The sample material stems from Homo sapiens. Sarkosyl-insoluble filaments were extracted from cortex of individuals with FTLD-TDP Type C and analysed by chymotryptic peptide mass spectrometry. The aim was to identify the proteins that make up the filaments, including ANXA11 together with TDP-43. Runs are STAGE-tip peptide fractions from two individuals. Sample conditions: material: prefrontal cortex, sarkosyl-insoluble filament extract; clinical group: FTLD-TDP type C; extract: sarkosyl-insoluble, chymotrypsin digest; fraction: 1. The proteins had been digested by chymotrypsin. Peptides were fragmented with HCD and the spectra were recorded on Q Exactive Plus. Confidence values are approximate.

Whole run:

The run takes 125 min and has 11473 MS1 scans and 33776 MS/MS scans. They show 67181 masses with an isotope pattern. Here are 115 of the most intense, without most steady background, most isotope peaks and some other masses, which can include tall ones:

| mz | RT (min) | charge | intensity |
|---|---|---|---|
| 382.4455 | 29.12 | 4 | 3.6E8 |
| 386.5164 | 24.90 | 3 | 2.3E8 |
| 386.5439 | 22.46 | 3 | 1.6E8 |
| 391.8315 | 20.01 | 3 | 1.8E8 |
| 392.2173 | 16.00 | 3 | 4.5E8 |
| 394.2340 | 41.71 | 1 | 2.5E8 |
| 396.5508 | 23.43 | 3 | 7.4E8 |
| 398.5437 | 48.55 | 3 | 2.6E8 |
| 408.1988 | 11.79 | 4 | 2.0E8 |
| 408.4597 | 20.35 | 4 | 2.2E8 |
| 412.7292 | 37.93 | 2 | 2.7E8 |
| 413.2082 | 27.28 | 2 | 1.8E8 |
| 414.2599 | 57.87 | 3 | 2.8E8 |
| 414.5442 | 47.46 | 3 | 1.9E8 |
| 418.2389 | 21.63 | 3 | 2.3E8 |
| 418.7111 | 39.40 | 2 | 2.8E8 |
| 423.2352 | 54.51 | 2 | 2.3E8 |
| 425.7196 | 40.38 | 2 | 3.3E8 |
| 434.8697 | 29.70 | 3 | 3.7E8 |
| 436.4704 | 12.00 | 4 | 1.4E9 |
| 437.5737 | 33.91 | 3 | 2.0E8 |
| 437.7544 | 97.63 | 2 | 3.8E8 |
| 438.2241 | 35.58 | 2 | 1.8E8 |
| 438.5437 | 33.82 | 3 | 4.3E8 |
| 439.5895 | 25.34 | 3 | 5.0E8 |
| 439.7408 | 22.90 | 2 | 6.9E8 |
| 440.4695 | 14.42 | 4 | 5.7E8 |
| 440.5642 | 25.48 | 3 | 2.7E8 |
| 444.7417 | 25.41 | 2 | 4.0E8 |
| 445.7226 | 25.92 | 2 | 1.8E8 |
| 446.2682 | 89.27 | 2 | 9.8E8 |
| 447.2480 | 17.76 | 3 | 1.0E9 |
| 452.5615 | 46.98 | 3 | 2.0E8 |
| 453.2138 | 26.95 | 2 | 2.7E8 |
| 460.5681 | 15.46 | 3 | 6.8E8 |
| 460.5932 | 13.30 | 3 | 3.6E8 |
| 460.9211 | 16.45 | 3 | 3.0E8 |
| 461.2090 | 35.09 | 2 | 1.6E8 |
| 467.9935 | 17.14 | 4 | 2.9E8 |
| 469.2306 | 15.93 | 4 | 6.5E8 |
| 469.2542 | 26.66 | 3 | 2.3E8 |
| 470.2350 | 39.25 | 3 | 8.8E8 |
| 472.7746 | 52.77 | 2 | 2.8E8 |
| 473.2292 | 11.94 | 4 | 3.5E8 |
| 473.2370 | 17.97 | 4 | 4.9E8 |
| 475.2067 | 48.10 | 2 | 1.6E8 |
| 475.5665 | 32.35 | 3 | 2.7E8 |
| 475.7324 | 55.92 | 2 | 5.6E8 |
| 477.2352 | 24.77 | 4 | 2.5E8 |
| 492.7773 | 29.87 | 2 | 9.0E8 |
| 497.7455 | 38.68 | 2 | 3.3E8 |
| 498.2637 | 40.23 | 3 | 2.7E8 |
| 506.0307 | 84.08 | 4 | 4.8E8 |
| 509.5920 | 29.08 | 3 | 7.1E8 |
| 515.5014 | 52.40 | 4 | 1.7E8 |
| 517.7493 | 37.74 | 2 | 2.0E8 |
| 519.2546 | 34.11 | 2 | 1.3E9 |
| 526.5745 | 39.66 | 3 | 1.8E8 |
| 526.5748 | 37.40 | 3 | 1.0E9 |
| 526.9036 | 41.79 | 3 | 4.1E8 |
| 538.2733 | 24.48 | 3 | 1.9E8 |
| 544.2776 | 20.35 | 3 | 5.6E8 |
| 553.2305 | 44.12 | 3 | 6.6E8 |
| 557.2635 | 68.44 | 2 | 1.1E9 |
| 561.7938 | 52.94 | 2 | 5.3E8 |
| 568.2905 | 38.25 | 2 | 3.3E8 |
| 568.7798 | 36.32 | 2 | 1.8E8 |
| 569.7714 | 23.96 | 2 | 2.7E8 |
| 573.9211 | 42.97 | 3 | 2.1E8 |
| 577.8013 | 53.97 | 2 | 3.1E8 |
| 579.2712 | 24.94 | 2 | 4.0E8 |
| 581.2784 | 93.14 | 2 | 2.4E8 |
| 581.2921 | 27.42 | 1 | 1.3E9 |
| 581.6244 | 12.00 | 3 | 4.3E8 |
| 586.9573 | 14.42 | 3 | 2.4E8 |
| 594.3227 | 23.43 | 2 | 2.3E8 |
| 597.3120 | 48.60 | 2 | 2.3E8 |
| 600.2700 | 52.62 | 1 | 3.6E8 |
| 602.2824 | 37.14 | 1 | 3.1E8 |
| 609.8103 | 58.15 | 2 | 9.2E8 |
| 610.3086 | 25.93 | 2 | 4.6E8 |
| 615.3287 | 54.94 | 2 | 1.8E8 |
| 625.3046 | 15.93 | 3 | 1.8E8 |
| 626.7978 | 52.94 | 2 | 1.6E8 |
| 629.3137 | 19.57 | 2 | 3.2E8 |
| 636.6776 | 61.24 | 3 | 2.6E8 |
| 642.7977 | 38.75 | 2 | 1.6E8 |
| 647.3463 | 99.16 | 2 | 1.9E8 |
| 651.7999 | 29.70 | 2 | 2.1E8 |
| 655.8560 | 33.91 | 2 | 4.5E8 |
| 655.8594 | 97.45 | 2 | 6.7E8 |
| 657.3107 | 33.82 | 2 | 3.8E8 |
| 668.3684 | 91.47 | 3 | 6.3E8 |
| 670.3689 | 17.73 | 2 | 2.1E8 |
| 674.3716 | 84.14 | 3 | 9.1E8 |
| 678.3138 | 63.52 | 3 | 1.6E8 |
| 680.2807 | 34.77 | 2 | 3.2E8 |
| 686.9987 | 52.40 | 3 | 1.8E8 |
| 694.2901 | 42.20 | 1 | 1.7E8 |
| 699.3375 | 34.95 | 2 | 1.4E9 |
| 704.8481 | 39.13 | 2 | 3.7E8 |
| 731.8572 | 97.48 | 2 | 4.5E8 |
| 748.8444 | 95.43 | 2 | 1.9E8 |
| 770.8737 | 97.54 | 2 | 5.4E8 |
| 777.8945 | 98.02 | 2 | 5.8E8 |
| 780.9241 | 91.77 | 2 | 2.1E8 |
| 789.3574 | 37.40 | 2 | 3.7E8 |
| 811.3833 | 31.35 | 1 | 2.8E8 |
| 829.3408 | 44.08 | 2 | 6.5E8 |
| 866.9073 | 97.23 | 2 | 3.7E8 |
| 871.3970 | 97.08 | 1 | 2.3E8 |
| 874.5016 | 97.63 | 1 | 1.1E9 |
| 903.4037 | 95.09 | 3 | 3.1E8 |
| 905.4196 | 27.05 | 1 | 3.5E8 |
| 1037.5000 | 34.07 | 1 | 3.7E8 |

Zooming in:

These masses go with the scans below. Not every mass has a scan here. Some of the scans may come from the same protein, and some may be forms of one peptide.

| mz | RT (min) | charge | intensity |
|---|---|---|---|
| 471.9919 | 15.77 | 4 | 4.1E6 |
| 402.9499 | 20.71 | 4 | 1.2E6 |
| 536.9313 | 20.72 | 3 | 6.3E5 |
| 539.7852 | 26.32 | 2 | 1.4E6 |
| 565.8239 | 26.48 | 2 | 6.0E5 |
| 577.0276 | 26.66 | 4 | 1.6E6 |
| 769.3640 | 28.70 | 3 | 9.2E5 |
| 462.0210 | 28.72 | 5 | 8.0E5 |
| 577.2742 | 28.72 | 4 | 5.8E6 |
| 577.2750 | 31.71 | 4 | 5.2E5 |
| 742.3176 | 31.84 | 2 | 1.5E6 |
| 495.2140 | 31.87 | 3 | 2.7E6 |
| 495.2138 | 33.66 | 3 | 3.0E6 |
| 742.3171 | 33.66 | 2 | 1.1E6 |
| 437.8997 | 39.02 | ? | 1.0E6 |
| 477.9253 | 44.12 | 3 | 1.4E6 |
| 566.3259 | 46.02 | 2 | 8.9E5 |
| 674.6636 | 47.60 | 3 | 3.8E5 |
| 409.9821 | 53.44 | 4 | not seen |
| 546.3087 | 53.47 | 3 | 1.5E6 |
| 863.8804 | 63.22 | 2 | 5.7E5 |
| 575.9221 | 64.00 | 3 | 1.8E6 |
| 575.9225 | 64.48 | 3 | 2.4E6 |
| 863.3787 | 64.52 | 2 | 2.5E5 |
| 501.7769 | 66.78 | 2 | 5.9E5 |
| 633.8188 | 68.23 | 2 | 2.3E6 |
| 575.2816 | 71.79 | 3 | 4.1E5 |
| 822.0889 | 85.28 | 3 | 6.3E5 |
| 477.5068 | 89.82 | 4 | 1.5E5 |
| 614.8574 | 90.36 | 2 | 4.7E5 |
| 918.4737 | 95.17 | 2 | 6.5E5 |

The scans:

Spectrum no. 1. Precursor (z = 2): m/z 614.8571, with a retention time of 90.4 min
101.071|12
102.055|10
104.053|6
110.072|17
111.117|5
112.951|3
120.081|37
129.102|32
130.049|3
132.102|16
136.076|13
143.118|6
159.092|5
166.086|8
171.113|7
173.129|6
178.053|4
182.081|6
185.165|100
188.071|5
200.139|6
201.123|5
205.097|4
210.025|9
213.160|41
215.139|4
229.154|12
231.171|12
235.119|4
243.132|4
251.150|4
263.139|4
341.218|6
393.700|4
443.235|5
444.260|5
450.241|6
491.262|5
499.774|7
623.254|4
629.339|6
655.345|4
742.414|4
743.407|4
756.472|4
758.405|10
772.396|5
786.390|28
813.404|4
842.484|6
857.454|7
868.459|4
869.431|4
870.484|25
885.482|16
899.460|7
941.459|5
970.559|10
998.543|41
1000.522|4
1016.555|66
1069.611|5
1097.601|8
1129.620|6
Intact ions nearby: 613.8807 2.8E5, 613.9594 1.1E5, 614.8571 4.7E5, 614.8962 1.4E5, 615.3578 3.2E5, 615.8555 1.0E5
Interpretation: VIMERLQQVL
Probability correct: 99%
Other contenders: none
Labelled peaks: Q immonium 101.071, E immonium 102.055, M immonium 104.053, y1 132.102, a2 185.165, b2 213.160, y2 231.171, y3-H2O 341.218, b8-NH3(2+) 491.262, b8(2+) 499.774, b5 629.339, y6 756.472, a7 842.484, b7 870.484, b8 998.543, y8 1016.555, a9 1069.611, b9 1097.601

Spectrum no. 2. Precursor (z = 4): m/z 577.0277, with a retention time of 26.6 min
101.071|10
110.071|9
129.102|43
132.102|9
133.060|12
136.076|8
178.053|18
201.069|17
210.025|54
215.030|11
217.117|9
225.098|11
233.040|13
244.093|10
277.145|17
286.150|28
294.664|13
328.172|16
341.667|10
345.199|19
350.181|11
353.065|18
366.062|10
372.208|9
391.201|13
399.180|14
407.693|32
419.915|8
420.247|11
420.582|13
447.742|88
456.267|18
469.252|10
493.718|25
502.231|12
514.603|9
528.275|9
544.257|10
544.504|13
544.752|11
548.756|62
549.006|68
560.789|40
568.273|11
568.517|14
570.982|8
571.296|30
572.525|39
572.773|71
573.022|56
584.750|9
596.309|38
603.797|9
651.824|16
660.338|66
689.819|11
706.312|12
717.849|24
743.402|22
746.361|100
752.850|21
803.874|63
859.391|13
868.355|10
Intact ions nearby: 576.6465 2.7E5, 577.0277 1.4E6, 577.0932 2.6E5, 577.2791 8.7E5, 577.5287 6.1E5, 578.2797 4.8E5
Interpretation: RNGKDQDGDQAPEYRGRTEL
Probability correct: 99%
Other contenders: none
Labelled peaks: Q immonium 101.071, y1 132.102, Y immonium 136.076, int(DQ) 244.093, b5-H2O(2+) 277.145, b5(2+) 286.150, b3 328.172, b6-NH3(2+) 341.667, b6(2+) 350.181, b7-NH3(2+) 399.180, b7(2+) 407.693, y7(2+) 447.742, b4 456.267, b9(2+) 493.718, y9(2+) 560.789, b5 571.296, parent-H2O(4+) 572.525, parent-NH3(4+) 572.773, parent-NH3(4+)+i 573.022, b11-NH3(2+) 584.750, y10(2+) 596.309, y11-NH3(2+) 651.824, y11(2+) 660.338, b13(2+) 706.312, y12(2+) 717.849, y13(2+) 746.361, y14(2+) 803.874, y15-NH3(2+) 859.391

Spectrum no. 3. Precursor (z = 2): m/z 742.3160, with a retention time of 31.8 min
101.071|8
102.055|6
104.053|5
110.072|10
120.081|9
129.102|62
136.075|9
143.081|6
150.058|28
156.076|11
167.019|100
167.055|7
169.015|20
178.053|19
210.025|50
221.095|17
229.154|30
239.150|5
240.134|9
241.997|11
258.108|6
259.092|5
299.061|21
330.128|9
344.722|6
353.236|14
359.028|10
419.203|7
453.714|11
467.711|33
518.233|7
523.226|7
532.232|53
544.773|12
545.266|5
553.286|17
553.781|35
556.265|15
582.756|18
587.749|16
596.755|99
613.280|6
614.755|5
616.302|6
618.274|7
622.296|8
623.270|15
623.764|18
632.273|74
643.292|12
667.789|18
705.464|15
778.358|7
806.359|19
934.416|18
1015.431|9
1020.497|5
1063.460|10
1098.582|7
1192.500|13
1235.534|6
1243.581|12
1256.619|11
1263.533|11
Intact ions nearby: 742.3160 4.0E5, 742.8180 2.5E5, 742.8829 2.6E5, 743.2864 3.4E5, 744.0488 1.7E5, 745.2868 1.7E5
Interpretation: FRDHSYQEEAAM
Probability correct: 99%
Other contenders: none
Labelled peaks: Q immonium 101.071, E immonium 102.055, M immonium 104.053, H immonium 110.072, F immonium 120.081, Y immonium 136.075, int(AA) 143.081, y1 150.058, y2 221.095, int(QE) 258.108, int(EE) 259.092, int(EEA) 330.128, b3 419.203, b7(2+) 467.711, b8-H2O(2+) 523.226, b8(2+) 532.232, b4 556.265, b9-H2O(2+) 587.749, b9(2+) 596.755, b10-H2O(2+) 623.270, b10-NH3(2+) 623.764, b10(2+) 632.273, b5 643.292, b11(2+) 667.789, a6 778.358, b6 806.359, b7 934.416, b8 1063.460, b9 1192.500, b10 1263.533

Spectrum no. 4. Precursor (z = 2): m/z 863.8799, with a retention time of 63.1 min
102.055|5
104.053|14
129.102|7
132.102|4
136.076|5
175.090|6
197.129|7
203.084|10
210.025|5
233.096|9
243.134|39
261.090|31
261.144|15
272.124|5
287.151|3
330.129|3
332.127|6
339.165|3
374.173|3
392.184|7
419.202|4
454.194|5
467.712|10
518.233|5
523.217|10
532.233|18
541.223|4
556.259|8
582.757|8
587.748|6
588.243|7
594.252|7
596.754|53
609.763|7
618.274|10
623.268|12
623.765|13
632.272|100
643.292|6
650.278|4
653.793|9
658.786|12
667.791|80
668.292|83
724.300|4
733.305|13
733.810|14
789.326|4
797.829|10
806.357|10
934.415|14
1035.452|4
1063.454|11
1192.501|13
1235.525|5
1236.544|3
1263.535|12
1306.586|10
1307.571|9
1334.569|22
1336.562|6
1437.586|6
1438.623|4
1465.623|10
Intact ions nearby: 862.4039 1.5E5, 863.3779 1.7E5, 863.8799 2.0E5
Interpretation: FRDHSYQEEAAMEL via the M+1 peak
Probability correct: 99%
Other contenders: none
Labelled peaks: E immonium 102.055, M immonium 104.053, y1 132.102, Y immonium 136.076, int(AM-CO) 175.090, int(AM) 203.084, int(ME-CO) 233.096, y2-H2O 243.134, int(ME) 261.090, y2 261.144, int(EAA) 272.124, b2-NH3 287.151, int(EEA) 330.129, int(AME) 332.127, y3-H2O 374.173, y3 392.184, b3 419.202, b7(2+) 467.712, b8(2+) 532.233, b4 556.259, b9-H2O(2+) 587.748, b9-NH3(2+) 588.243, b9(2+) 596.754, b10-H2O(2+) 623.268, b10-NH3(2+) 623.765, b10(2+) 632.272, b5 643.292, b11-H2O(2+) 658.786, b11(2+) 667.791, b11(2+)+i 668.292, b12-H2O(2+) 724.300, b12(2+) 733.305, b12(2+)+i 733.810, b6-NH3 789.326, b13(2+) 797.829, b6 806.357, b7 934.415, b8 1063.454, b9 1192.501, b10 1263.535, a11 1306.586, b11 1334.569, b12 1465.623

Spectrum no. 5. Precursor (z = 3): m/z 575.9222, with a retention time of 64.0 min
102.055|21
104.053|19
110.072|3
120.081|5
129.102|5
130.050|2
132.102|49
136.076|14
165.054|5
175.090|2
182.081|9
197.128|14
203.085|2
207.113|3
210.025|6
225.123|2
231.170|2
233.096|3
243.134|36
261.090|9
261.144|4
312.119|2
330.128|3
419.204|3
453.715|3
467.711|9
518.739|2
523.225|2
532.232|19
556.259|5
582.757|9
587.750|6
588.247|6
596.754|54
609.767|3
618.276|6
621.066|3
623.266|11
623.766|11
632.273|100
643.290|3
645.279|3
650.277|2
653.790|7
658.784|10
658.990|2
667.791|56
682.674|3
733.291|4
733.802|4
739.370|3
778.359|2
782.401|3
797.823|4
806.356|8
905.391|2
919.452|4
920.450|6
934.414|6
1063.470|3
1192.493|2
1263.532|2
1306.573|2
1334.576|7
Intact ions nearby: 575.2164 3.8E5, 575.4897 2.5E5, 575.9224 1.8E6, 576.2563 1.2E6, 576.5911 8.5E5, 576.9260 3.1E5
Compared with scan 3, this peptide measures about 242.13 Da heavier. The peaks in common include that scan's b7, b7(2+), b8(2+), b9, b9(2+), b10, b10(2+) and b11(2+).
Interpretation: FRDHSYQEEAAMEL
Probability correct: 99%
Other contenders: none
Labelled peaks: E immonium 102.055, M immonium 104.053, H immonium 110.072, F immonium 120.081, y1 132.102, Y immonium 136.076, int(AM-CO) 175.090, int(AM) 203.085, int(ME-CO) 233.096, y2-H2O 243.134, int(ME) 261.090, y2 261.144, int(EEA-H2O) 312.119, int(EEA) 330.128, b3 419.204, b7(2+) 467.711, b8-H2O(2+) 523.225, b8(2+) 532.232, b4 556.259, b9-H2O(2+) 587.750, b9-H2O(2+)+i 588.247, b9(2+) 596.754, b10-H2O(2+) 623.266, b10-H2O(2+)+i 623.766, b10(2+) 632.273, b5 643.290, b11-H2O(2+) 658.784, b11(2+) 667.791, a6 778.359, b6 806.356, b7 934.414, b9 1192.493, b10 1263.532, a11 1306.573, b11 1334.576

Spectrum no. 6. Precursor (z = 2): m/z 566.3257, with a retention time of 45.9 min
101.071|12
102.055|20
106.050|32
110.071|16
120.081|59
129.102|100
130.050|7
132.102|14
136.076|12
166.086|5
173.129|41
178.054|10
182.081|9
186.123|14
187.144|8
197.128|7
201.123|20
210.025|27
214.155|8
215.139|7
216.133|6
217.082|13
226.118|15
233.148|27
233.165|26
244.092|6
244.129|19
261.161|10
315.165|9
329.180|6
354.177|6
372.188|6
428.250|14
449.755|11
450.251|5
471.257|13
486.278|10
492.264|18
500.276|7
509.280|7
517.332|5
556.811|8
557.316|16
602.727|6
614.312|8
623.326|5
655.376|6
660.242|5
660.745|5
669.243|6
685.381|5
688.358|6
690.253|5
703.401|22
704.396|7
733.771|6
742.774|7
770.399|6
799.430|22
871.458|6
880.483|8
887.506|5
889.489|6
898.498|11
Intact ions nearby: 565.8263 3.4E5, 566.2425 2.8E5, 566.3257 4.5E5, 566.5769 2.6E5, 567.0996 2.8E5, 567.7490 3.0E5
Interpretation: KDAIGEGKVTL via the M+1 peak
Probability correct: 99%
Other contenders: none
Labelled peaks: E immonium 102.055, y1 132.102, y2-H2O 215.139, a2 216.133, b2-H2O 226.118, y2 233.148, int(GEG) 244.092, b2 244.129, b3 315.165, int(GEGK) 372.188, b4 428.250, b9(2+) 449.755, b10(2+) 500.276, y5 517.332, parent-H2O(2+) 556.811, parent-NH3(2+) 557.316, b6 614.312, y7-H2O 685.381, y7 703.401, b8 799.430, b9-H2O 880.483, b9 898.498

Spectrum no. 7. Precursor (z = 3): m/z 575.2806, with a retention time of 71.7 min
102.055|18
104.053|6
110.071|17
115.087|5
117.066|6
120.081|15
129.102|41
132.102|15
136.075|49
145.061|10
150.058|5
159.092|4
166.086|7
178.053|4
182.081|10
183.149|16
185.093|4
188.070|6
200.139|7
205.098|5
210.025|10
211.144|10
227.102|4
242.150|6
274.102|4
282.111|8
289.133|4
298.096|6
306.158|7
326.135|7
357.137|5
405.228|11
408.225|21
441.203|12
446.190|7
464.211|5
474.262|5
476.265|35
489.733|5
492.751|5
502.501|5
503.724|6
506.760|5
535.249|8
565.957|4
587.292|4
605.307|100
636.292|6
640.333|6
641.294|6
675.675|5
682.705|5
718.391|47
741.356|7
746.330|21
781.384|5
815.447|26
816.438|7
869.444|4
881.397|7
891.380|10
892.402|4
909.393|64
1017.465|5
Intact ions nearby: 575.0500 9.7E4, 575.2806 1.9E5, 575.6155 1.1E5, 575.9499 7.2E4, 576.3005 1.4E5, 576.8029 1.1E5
Interpretation: SGETAKGDYPLEAVRM
Probability correct: 99%
Other contenders: none
Labelled peaks: E immonium 102.055, M immonium 104.053, a2 117.066, Y immonium 136.075, b2 145.061, y1 150.058, int(PL-CO) 183.149, int(AK) 200.139, int(PL) 211.144, b3 274.102, y2-NH3 289.133, y2 306.158, b4-H2O 357.137, y3 405.228, y7(2+) 408.225, b5 446.190, int(KGDY) 464.211, y4 476.265, b10(2+) 503.724, y5-H2O 587.292, y5 605.307, y6 718.391, b8 746.330, y14-H2O(2+) 781.384, y7 815.447, a9 881.397, b9-H2O 891.380, b9 909.393

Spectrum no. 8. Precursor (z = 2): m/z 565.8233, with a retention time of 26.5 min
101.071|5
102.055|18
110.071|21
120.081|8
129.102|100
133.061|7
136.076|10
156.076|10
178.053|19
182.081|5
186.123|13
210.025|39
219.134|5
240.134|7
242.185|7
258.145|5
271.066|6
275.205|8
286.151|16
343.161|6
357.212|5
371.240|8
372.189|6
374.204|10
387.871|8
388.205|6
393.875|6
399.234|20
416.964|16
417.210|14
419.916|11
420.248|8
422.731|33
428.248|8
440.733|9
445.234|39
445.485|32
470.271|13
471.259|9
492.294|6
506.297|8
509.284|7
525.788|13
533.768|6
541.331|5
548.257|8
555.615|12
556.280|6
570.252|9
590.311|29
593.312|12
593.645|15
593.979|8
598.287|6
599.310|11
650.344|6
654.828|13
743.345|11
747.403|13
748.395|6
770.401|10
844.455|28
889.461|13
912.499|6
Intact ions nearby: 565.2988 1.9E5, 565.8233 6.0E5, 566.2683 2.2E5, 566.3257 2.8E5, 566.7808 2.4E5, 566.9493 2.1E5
Interpretation: LKDAIGEGKVT
Probability correct: 98%
Other contenders: none
Labelled peaks: y1-H2O 102.055, y2 219.134, b2 242.185, y5-H2O(2+) 258.145, b3 357.212, b4 428.248, y9(2+) 445.234, b10(2+) 506.297, y10(2+) 509.284, b5 541.331, y6 590.311, y9 889.461

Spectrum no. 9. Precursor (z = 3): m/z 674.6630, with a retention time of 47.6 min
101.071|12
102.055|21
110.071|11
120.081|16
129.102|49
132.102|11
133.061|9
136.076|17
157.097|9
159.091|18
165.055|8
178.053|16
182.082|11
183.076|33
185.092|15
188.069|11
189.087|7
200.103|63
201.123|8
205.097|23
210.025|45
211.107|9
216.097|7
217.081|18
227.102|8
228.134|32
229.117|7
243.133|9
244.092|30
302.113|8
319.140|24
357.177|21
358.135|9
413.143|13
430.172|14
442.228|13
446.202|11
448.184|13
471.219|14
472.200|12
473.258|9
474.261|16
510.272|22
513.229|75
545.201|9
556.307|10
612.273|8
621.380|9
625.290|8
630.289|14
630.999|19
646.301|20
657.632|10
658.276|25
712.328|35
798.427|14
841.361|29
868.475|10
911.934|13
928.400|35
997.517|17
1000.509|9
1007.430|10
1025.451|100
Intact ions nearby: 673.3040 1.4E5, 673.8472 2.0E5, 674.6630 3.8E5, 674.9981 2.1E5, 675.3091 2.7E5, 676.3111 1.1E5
Interpretation: AQLEKINAEPSESDTARY
Probability correct: 99%
Other contenders: none
Labelled peaks: Q immonium 101.071, E immonium 102.055, Y immonium 136.076, int(PS-CO) 157.097, y1 182.082, b2-NH3 183.076, int(PS) 185.092, int(SE-CO) 189.087, b2 200.103, int(SE) 217.081, int(EP) 227.102, int(IN) 228.134, int(LE) 243.133, b4 442.228, y4 510.272, y9(2+) 513.229, y5 625.290, y6 712.328, y7 841.361, b8 868.475, y16(2+) 911.934, y8 928.400, b9 997.517, y9-H2O 1007.430, y9 1025.451

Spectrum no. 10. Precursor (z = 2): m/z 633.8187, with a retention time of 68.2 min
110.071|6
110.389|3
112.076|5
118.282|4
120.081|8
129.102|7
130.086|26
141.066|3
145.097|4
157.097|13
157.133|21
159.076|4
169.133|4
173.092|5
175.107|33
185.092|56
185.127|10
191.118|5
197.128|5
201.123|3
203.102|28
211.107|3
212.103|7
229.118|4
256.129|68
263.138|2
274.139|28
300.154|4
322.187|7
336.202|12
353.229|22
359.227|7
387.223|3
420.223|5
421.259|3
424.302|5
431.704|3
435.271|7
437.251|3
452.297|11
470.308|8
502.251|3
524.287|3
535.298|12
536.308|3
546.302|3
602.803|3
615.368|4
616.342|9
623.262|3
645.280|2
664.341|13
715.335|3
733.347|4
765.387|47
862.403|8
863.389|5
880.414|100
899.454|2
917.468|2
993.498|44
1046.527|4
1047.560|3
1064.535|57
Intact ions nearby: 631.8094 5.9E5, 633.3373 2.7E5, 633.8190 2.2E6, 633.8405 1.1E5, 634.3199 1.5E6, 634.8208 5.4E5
Interpretation: TTAIDTENVRF
Probability correct: 99%
Other contenders: none
Labelled peaks: F immonium 120.081, int(TA-CO) 145.097, int(AI-CO) 157.133, int(TA) 173.092, a2 175.107, b2-H2O 185.092, int(AI) 185.127, int(ID-CO) 201.123, b2 203.102, int(ID) 229.118, b3-H2O 256.129, b3 274.139, int(AID) 300.154, y2 322.187, a4 359.227, b4 387.223, y3 421.259, y7-H2O(2+) 431.704, b5 502.251, y4 535.298, y5 664.341, y6 765.387, y7-H2O 862.403, y7-NH3 863.389, y7 880.414, y8 993.498, y9-H2O 1046.527, y9 1064.535

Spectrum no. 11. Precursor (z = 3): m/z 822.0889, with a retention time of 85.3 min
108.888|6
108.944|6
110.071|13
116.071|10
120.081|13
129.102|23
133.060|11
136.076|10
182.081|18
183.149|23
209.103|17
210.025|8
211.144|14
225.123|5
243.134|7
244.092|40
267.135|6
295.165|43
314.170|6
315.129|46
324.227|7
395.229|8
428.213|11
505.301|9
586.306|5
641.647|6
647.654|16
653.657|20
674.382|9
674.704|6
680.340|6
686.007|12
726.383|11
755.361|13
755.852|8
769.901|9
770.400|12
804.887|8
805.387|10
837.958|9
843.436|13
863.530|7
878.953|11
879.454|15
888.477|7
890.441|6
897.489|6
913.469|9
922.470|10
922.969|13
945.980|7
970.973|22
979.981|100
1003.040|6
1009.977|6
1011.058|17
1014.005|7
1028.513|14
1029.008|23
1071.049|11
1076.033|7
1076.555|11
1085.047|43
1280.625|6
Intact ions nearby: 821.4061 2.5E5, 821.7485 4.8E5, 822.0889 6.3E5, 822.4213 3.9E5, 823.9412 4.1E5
Interpretation: HAETIKNVRTATESFASDPILY via the M+1 peak
Probability correct: 90%
Other contenders: none
Labelled peaks: H immonium 110.071, F immonium 120.081, Y immonium 136.076, y1 182.081, int(PI-CO) 183.149, b2 209.103, int(PI) 211.144, y2 295.165, int(PIL) 324.227, y4 505.301, b13(2+) 726.383, b14(2+) 769.901, b14(2+)+i 770.400, b15(2+) 843.436, b16(2+) 878.953, b16(2+)+i 879.454, b17-H2O(2+) 913.469, b17(2+) 922.470, b17(2+)+i 922.969, b18-H2O(2+) 970.973, b18(2+) 979.981, b19(2+) 1028.513, b19(2+)+i 1029.008, b20(2+) 1085.047

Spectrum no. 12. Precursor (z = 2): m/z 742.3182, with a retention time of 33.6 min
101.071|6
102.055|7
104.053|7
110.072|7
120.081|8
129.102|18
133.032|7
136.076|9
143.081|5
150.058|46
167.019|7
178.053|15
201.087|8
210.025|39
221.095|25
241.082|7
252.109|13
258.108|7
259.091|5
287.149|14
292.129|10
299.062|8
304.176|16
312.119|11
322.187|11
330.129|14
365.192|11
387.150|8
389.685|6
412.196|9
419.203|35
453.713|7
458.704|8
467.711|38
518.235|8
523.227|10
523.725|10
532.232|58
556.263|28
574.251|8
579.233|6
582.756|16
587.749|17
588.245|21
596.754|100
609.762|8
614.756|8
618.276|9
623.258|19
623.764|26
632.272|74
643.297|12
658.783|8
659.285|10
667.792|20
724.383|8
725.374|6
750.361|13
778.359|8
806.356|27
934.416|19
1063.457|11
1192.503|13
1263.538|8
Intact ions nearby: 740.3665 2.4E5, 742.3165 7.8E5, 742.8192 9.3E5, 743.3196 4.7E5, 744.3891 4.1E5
The same precursor as scan 3, but 2 min later. The peaks in common include scan 3's b8(2+), b9, b9(2+), b10, b10(2+), b11(2+), y1 and y2.
Interpretation: FRDHSYQEEAAM
Probability correct: 99%
Other contenders: none
Labelled peaks: Q immonium 101.071, E immonium 102.055, M immonium 104.053, H immonium 110.072, F immonium 120.081, Y immonium 136.076, int(AA) 143.081, y1 150.058, int(EA) 201.087, y2 221.095, int(EE-H2O) 241.082, int(QE) 258.108, int(EE) 259.091, b2-NH3 287.149, y3 292.129, b2 304.176, int(EEA-H2O) 312.119, int(EEA) 330.129, int(QEE) 387.150, b3 419.203, b7-H2O(2+) 458.704, b7(2+) 467.711, b8-H2O(2+) 523.227, b8-H2O(2+)+i 523.725, b8(2+) 532.232, b4 556.263, b9-H2O(2+) 587.749, b9-NH3(2+) 588.245, b9(2+) 596.754, b10-NH3(2+) 623.764, b10(2+) 632.272, b5 643.297, b11-H2O(2+) 658.783, b11-H2O(2+)+i 659.285, b11(2+) 667.792, a6 778.359, b6 806.356, b7 934.416, b8 1063.457, b9 1192.503, b10 1263.538

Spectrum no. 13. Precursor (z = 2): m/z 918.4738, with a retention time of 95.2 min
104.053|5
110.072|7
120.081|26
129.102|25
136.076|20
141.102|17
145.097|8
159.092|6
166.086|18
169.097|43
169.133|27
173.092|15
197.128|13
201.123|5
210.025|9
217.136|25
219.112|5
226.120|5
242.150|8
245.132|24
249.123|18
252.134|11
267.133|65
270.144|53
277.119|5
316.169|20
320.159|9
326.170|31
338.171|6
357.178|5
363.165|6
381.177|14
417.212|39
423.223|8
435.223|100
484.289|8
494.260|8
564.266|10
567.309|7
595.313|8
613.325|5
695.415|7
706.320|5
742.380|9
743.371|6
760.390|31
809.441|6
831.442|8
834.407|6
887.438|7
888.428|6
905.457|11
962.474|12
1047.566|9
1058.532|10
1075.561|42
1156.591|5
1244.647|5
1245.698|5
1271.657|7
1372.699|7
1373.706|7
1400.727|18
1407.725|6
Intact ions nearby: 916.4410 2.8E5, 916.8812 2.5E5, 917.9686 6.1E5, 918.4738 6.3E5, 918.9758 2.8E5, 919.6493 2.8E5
Interpretation: LMAFENKAGLPVEPATF via the M+1 peak
Probability correct: 99%
Other contenders: none
Labelled peaks: M immonium 104.053, F immonium 120.081, int(PA-CO) 141.102, int(AT-CO) 145.097, y1 166.086, int(PA) 169.097, int(PV-CO) 169.133, int(AT) 173.092, int(PV) 197.128, a2 217.136, int(AF) 219.112, int(AGL) 242.150, b2 245.132, y2-H2O 249.123, int(PAT-H2O) 252.134, y2 267.133, int(PAT) 270.144, int(FE) 277.119, b3 316.169, y3-H2O 320.159, int(PVE) 326.170, y3 338.171, y4-H2O 417.212, int(PVEP) 423.223, y4 435.223, int(PVEPA) 494.260, y5 564.266, y12-H2O(2+) 613.325, b6 706.320, y7-H2O 742.380, y7 760.390, b7 834.407, b8-H2O 887.438, b8-NH3 888.428, b8 905.457, b9 962.474, a10 1047.566, b10-NH3 1058.532, b10 1075.561, y13 1372.699, y13+i 1373.706, b13 1400.727

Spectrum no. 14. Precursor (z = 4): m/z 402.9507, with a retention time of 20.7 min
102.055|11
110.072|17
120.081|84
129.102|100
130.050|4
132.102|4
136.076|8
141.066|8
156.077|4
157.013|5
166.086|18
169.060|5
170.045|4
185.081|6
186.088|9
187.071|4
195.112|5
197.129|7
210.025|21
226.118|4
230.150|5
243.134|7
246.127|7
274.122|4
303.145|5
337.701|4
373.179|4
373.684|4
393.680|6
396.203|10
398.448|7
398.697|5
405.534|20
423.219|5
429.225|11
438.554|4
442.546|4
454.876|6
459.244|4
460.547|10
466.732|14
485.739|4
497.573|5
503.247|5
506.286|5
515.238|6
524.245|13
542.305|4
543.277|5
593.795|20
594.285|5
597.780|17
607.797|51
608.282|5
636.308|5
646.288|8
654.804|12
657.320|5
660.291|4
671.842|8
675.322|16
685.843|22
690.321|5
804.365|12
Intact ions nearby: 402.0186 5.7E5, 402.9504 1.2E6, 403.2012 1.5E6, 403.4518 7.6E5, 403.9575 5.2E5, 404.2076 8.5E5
Interpretation: TKANFDKESERHF
Probability correct: 99%
Other contenders: none
Labelled peaks: E immonium 102.055, H immonium 110.072, F immonium 120.081, y1 166.086, b2 230.150, y2 303.145, y6-H2O(2+) 393.680, parent-H2O(4+) 398.448, parent-NH3(4+) 398.697, y3 459.244, y11(3+) 460.547, y7(2+) 466.732, y12(3+) 503.247, y8-H2O(2+) 515.238, y8(2+) 524.245, y9(2+) 597.780, y10-NH3(2+) 646.288, y10(2+) 654.804, y5 675.322, y11(2+) 690.321, y6 804.365

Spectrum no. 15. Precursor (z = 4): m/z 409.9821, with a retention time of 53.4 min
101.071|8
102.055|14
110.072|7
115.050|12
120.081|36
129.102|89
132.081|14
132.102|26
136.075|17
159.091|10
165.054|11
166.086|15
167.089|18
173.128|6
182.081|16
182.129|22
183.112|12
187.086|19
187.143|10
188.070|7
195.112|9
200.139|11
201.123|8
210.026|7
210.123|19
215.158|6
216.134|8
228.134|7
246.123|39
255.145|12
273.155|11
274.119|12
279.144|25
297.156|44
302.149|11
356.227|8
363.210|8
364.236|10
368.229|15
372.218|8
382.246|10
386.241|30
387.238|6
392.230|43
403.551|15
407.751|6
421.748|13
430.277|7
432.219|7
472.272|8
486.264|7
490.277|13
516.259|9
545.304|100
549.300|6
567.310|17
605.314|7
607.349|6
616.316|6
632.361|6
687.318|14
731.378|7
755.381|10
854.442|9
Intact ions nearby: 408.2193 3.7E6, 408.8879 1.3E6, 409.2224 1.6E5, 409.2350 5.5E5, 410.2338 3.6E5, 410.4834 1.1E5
Interpretation: KNIC[Carbamidomethyl]KVVEVGSKIY
Probability correct: 90%
Other contenders: none
Labelled peaks: E immonium 102.055, Y immonium 136.075, y1 182.081, b3 356.227, b6-H2O(2+) 363.210, b6(2+) 372.218, b7(2+) 421.748, b8(2+) 486.264, b4 516.259, y5-H2O 549.300, y5 567.310

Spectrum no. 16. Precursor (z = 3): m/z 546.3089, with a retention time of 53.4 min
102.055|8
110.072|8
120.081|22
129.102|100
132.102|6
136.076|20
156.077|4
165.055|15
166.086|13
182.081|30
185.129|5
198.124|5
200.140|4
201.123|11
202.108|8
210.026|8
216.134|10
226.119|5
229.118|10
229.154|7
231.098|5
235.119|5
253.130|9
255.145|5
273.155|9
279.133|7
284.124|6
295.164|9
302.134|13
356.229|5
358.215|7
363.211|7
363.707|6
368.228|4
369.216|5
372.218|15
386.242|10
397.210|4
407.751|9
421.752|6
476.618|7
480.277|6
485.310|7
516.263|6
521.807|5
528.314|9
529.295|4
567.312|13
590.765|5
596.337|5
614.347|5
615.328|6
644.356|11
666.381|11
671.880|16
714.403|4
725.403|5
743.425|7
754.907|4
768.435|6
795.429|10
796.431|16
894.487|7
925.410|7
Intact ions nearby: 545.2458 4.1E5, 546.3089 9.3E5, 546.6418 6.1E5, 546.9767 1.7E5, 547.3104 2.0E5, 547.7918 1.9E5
The same neutral mass as scan 15, in a different charge state and at about the same time. The peaks in common include scan 15's b3, b4, b6(2+), b7(2+), y1 and y5.
Interpretation: KNIC[Carbamidomethyl]KVVEVGSKIY
Probability correct: 99%
Other contenders: none
Labelled peaks: E immonium 102.055, Y immonium 136.076, y1 182.081, b2-NH3 226.119, int(GSK-H2O) 255.145, int(GSK) 273.155, y2 295.164, b3 356.229, b6-H2O(2+) 363.211, b6-NH3(2+) 363.707, b6(2+) 372.218, int(GSKI) 386.242, b7(2+) 421.752, b4 516.263, y5 567.312, b5 644.356, y6 666.381, b12(2+) 671.880, b6-H2O 725.403, b6 743.425, y13(2+) 754.907, y7 795.429, y8 894.487

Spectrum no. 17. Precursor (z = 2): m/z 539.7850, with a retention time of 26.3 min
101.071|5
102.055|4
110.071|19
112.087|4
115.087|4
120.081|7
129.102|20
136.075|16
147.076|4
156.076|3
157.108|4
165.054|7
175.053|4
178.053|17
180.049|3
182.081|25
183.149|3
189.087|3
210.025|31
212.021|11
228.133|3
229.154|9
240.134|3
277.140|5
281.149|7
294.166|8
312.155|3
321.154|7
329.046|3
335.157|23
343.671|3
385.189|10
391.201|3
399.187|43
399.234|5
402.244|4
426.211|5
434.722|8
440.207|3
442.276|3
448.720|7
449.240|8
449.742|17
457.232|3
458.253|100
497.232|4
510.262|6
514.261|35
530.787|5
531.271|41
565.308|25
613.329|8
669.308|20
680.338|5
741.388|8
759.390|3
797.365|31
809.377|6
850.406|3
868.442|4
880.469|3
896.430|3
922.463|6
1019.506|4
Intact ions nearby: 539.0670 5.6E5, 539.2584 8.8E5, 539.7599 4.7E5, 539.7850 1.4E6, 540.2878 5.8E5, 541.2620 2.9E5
Interpretation: RLEDVQRY
Probability correct: 99%
Other contenders: none
Labelled peaks: Q immonium 101.071, E immonium 102.055, R-NH3 immonium 112.087, Y immonium 136.075, y1 182.081, y2-NH3 321.154, b3 399.234, int(LEDV) 457.232, b4-NH3 497.232, b4 514.261, parent-NH3(2+) 531.271, y4 565.308, b5 613.329, y5 680.338, b6 741.388, y6 809.377, b7-NH3 880.469, y7 922.463

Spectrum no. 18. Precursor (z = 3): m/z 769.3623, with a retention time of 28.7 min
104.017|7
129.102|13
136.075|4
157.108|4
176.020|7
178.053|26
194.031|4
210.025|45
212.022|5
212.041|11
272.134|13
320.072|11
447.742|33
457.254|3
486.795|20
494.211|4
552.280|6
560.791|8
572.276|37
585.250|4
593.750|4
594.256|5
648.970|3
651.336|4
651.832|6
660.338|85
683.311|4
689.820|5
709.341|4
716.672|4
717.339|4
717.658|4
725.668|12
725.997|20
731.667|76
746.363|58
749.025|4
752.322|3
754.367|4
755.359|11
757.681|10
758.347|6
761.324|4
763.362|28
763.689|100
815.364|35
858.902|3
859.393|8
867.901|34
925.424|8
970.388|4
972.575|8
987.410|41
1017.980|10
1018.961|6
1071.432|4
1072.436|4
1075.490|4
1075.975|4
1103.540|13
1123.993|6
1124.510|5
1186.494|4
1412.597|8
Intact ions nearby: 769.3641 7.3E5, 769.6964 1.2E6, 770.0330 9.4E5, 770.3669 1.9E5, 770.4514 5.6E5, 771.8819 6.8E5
Relative to scan 2, this peptide measures about 0.98 Da heavier. Recurring here: scan 2's y7(2+), y9(2+), y11(2+) and y13(2+). Moved by the same mass, divided by the ion's charge: that scan's b4 to 457.254, b5 to 572.276, b9(2+) to 494.211.
Interpretation: RN[Deamidated]GKDQDGDQAPEYRGRTEL
Probability correct: 90%
Other contenders: none
Labelled peaks: Y immonium 136.075, b2 272.134, y7(2+) 447.742, b4 457.254, b9(2+) 494.211, y9-NH3(2+) 552.280, y9(2+) 560.791, b5 572.276, b11-NH3(2+) 585.250, b11(2+) 593.750, b11(2+)+i 594.256, y11-H2O(2+) 651.336, y11-NH3(2+) 651.832, y11(2+) 660.338, b6-NH3 683.311, y12-NH3(2+) 709.341, y13(2+) 746.363, parent-H2O(3+) 763.362, parent-NH3(3+) 763.689, b7 815.364, y15-H2O(2+) 858.902, y15-NH3(2+) 859.393, y15(2+) 867.901, y16(2+) 925.424, b9-NH3 970.388, b9 987.410, y18(2+) 1017.980, y19(2+) 1075.490, y9-NH3 1103.540, b11 1186.494, b13 1412.597

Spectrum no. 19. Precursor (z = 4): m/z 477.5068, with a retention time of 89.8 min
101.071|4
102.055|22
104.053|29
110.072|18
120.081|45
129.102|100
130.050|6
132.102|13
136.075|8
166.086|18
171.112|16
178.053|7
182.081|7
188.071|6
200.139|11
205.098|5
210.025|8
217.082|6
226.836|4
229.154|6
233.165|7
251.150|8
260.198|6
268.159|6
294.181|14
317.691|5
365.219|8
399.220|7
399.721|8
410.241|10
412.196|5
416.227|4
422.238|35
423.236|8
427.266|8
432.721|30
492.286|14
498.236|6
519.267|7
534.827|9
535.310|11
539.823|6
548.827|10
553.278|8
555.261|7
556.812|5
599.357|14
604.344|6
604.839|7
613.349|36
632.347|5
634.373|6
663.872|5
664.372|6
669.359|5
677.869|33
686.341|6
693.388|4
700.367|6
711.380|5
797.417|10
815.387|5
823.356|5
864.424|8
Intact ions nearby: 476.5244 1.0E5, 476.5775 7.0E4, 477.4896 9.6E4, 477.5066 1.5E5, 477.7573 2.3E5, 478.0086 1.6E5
Interpretation: KGLQIGTRELEEMGAKF
Probability correct: 99%
Other contenders: none
Labelled peaks: Q immonium 101.071, E immonium 102.055, M immonium 104.053, F immonium 120.081, y1 166.086, y2 294.181, y3 365.219, b4-NH3 410.241, y4 422.238, b4 427.266, b9(2+) 492.286, b10-H2O(2+) 539.823, b10(2+) 548.827, y5 553.278, b11-H2O(2+) 604.344, b11-NH3(2+) 604.839, b11(2+) 613.349, b12-NH3(2+) 669.359, b12(2+) 677.869

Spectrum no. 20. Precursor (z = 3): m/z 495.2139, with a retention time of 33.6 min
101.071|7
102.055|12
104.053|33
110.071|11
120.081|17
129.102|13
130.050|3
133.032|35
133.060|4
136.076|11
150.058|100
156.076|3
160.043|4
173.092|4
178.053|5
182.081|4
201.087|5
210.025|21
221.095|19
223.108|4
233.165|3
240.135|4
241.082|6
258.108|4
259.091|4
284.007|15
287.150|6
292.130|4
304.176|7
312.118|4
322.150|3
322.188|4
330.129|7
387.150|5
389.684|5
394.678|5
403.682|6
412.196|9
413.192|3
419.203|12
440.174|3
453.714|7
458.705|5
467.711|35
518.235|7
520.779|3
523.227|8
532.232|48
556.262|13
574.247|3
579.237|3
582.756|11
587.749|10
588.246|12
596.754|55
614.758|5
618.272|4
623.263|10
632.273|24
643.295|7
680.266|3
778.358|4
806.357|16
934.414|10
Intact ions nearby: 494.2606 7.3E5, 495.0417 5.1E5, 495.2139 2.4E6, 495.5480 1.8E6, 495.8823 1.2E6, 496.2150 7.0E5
Same neutral mass as scan 12, at another charge and at about the same time. The peaks in common include scan 12's b7, b7(2+), b8(2+), b9(2+), b10(2+), y1, y2 and y3.
Interpretation: FRDHSYQEEAAM
Probability correct: 99%
Other contenders: none
Labelled peaks: Q immonium 101.071, E immonium 102.055, M immonium 104.053, H immonium 110.071, F immonium 120.081, Y immonium 136.076, y1 150.058, int(EA-CO) 173.092, int(EA) 201.087, y2 221.095, int(EE-H2O) 241.082, int(QE) 258.108, int(EE) 259.091, b2-NH3 287.150, y3 292.130, b2 304.176, int(EEA-H2O) 312.118, b5(2+) 322.150, int(EEA) 330.129, int(QEE) 387.150, b6-H2O(2+) 394.678, b6(2+) 403.682, b3 419.203, b7-H2O(2+) 458.705, b7(2+) 467.711, b8-H2O(2+) 523.227, b8(2+) 532.232, b4 556.262, b9-H2O(2+) 587.749, b9-NH3(2+) 588.246, b9(2+) 596.754, b10-H2O(2+) 623.263, b10(2+) 632.273, b5 643.295, a6 778.358, b6 806.357, b7 934.414

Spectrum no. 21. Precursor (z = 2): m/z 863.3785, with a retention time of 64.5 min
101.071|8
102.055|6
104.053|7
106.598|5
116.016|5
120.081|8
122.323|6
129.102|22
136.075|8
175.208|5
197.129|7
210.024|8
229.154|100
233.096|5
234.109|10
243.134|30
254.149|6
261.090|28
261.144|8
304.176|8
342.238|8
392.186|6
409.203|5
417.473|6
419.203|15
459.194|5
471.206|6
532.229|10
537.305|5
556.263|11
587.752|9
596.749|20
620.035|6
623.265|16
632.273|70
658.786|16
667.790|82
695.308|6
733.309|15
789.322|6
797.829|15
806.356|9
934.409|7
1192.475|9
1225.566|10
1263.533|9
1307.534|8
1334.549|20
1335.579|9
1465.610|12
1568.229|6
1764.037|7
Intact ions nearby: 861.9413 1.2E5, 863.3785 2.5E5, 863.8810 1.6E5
Same neutral mass as scan 5, at another charge. The peaks in common include that scan's b6, b7, b8(2+), b9(2+), b10, b10(2+), b11(2+) and y2.
Interpretation: FRDHSYQEEAAMEL
Probability correct: 99%
Other contenders: none
Labelled peaks: Q immonium 101.071, E immonium 102.055, M immonium 104.053, F immonium 120.081, Y immonium 136.075, int(ME-CO) 233.096, y2-H2O 243.134, int(ME) 261.090, y2 261.144, b2 304.176, y3 392.186, b3 419.203, b7-NH3(2+) 459.194, b8(2+) 532.229, b4 556.263, b9-H2O(2+) 587.752, b9(2+) 596.749, b10-H2O(2+) 623.265, b10(2+) 632.273, b11-H2O(2+) 658.786, b11(2+) 667.790, b12(2+) 733.309, b6-NH3 789.322, b13(2+) 797.829, b6 806.356, b7 934.409, b10 1263.533, y11 1307.534, b12 1465.610

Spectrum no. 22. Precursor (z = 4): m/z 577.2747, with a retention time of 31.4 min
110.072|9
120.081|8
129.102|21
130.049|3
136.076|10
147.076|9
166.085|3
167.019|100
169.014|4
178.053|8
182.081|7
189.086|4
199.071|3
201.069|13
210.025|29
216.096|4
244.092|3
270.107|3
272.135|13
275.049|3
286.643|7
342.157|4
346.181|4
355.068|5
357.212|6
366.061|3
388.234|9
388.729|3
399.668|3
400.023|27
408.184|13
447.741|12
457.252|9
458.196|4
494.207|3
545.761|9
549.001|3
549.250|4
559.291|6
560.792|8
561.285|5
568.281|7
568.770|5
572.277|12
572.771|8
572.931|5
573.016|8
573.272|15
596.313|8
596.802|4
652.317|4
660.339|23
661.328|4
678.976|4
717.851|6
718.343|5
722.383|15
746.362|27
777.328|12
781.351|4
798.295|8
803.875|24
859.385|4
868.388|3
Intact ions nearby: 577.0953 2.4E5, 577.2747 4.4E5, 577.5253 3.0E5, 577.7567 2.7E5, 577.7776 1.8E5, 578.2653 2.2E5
The same neutral mass as scan 18, in a different charge state, but 3 min later. Shared peaks include that scan's b2, b4, b5, b9(2+), y7(2+), y9(2+), y11(2+) and y13(2+).
Interpretation: RN[Deamidated]GKDQDGDQAPEYRGRTEL
Probability correct: 98%
Other contenders: none
Labelled peaks: Y immonium 136.076, b2 272.135, b5(2+) 286.643, b6-NH3(2+) 342.157, b7-NH3(2+) 399.668, b7(2+) 408.184, y7(2+) 447.741, b4 457.252, b9(2+) 494.207, y9(2+) 560.792, b5 572.277, parent-H2O(4+) 572.771, parent-NH3(4+) 573.016, y10(2+) 596.313, y11(2+) 660.339, y12(2+) 717.851, y13(2+) 746.362, y14(2+) 803.875, y15-NH3(2+) 859.385

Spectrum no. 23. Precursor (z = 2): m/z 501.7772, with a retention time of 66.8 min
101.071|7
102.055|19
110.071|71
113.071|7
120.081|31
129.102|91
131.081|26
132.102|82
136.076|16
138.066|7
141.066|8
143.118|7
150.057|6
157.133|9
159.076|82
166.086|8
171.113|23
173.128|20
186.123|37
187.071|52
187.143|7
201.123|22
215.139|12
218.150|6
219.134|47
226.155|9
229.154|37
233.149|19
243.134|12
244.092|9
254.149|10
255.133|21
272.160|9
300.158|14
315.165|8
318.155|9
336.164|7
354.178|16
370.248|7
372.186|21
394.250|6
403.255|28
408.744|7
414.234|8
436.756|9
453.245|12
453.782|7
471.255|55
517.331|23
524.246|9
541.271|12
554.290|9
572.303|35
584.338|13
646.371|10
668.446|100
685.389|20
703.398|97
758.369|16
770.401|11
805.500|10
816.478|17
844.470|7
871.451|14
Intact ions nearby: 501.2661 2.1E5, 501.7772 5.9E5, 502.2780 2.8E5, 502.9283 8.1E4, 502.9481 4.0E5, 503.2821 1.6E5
Interpretation: DAIGEGKVTL
Probability correct: 99%
Other contenders: none
Labelled peaks: E immonium 102.055, y1 132.102, a2 159.076, b2 187.071, y2-H2O 215.139, y2 233.149, int(GEG) 244.092, a3 272.160, b3 300.158, int(EGK) 315.165, int(GEGK) 372.186, y8(2+) 408.744, int(EGKV) 414.234, y5 517.331, y6 646.371, y7-H2O 685.389, y7 703.398, b8 770.401, y8 816.478, b9 871.451

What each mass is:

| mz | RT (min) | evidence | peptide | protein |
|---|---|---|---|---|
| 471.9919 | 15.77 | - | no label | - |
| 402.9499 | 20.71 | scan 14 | TKANFDKESERHF | KPNB1 |
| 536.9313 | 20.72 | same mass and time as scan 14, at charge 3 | TKANFDKESERHF | KPNB1 |
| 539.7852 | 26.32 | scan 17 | RLEDVQRY | GNA12 |
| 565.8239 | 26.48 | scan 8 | LKDAIGEGKVT | MOG |
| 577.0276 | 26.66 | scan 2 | RNGKDQDGDQAPEYRGRTEL | MOG |
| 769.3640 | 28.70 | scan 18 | RN[Deamidated]GKDQDGDQAPEYRGRTEL | MOG |
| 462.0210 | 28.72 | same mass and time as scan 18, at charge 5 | RN[Deamidated]GKDQDGDQAPEYRGRTEL | MOG |
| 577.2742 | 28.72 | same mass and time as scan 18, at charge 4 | RN[Deamidated]GKDQDGDQAPEYRGRTEL | MOG |
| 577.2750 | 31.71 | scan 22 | RN[Deamidated]GKDQDGDQAPEYRGRTEL | MOG |
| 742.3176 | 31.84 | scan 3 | FRDHSYQEEAAM | MOG |
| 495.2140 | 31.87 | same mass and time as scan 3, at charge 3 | FRDHSYQEEAAM | MOG |
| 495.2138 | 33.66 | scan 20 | FRDHSYQEEAAM | MOG |
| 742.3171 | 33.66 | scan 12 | FRDHSYQEEAAM | MOG |
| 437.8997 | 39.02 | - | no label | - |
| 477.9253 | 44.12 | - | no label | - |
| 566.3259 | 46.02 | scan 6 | KDAIGEGKVTL via the M+1 peak | MOG |
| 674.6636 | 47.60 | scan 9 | AQLEKINAEPSESDTARY | AGTPBP1 |
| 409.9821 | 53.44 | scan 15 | KNIC[Carbamidomethyl]KVVEVGSKIY | PKM |
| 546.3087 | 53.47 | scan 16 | KNIC[Carbamidomethyl]KVVEVGSKIY | PKM |
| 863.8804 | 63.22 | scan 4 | FRDHSYQEEAAMEL via the M+1 peak | MOG |
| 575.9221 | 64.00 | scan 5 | FRDHSYQEEAAMEL | MOG |
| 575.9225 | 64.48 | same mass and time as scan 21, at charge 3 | FRDHSYQEEAAMEL | MOG |
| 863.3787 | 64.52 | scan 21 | FRDHSYQEEAAMEL | MOG |
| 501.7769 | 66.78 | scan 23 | DAIGEGKVTL | MOG |
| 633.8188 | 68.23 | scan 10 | TTAIDTENVRF | GNA12 |
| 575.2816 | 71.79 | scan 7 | SGETAKGDYPLEAVRM | PKM |
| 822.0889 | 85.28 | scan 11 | HAETIKNVRTATESFASDPILY via the M+1 peak | PKM |
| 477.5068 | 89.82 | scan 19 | KGLQIGTRELEEMGAKF | AGTPBP1 |
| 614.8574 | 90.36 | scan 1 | VIMERLQQVL | KPNB1 |
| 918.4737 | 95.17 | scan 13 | LMAFENKAGLPVEPATF via the M+1 peak | GNA12 |

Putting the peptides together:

- Scans 1 and 14: 2 peptides of Importin subunit beta-1 (KPNB1, Q14974). These scans cover residues 205-217 and 553-562 of its 876 residues.
- Scans 2, 3, 4, 5, 6, 8, 12, 18, 20, 21, 22 and 23: 6 peptides of Myelin-oligodendrocyte glycoprotein (MOG, Q16653). These scans cover residues 81-112 and 129-142 of its 247 residues.
- Scans 7, 11, 15 and 16: 3 peptides of Pyruvate kinase PKM (PKM, P14618). These scans cover residues 84-105, 162-175 and 362-377 of its 531 residues.
- Scans 9 and 19: 2 peptides of Cytosolic carboxypeptidase 1 (AGTPBP1, Q9UPW5). These scans cover residues 23-40 and 1114-1130 of its 1226 residues.
- Scans 10, 13 and 17: 3 peptides of Guanine nucleotide-binding protein subunit alpha-12 (GNA12, Q03113). These scans cover residues 131-147, 323-330 and 351-361 of its 381 residues.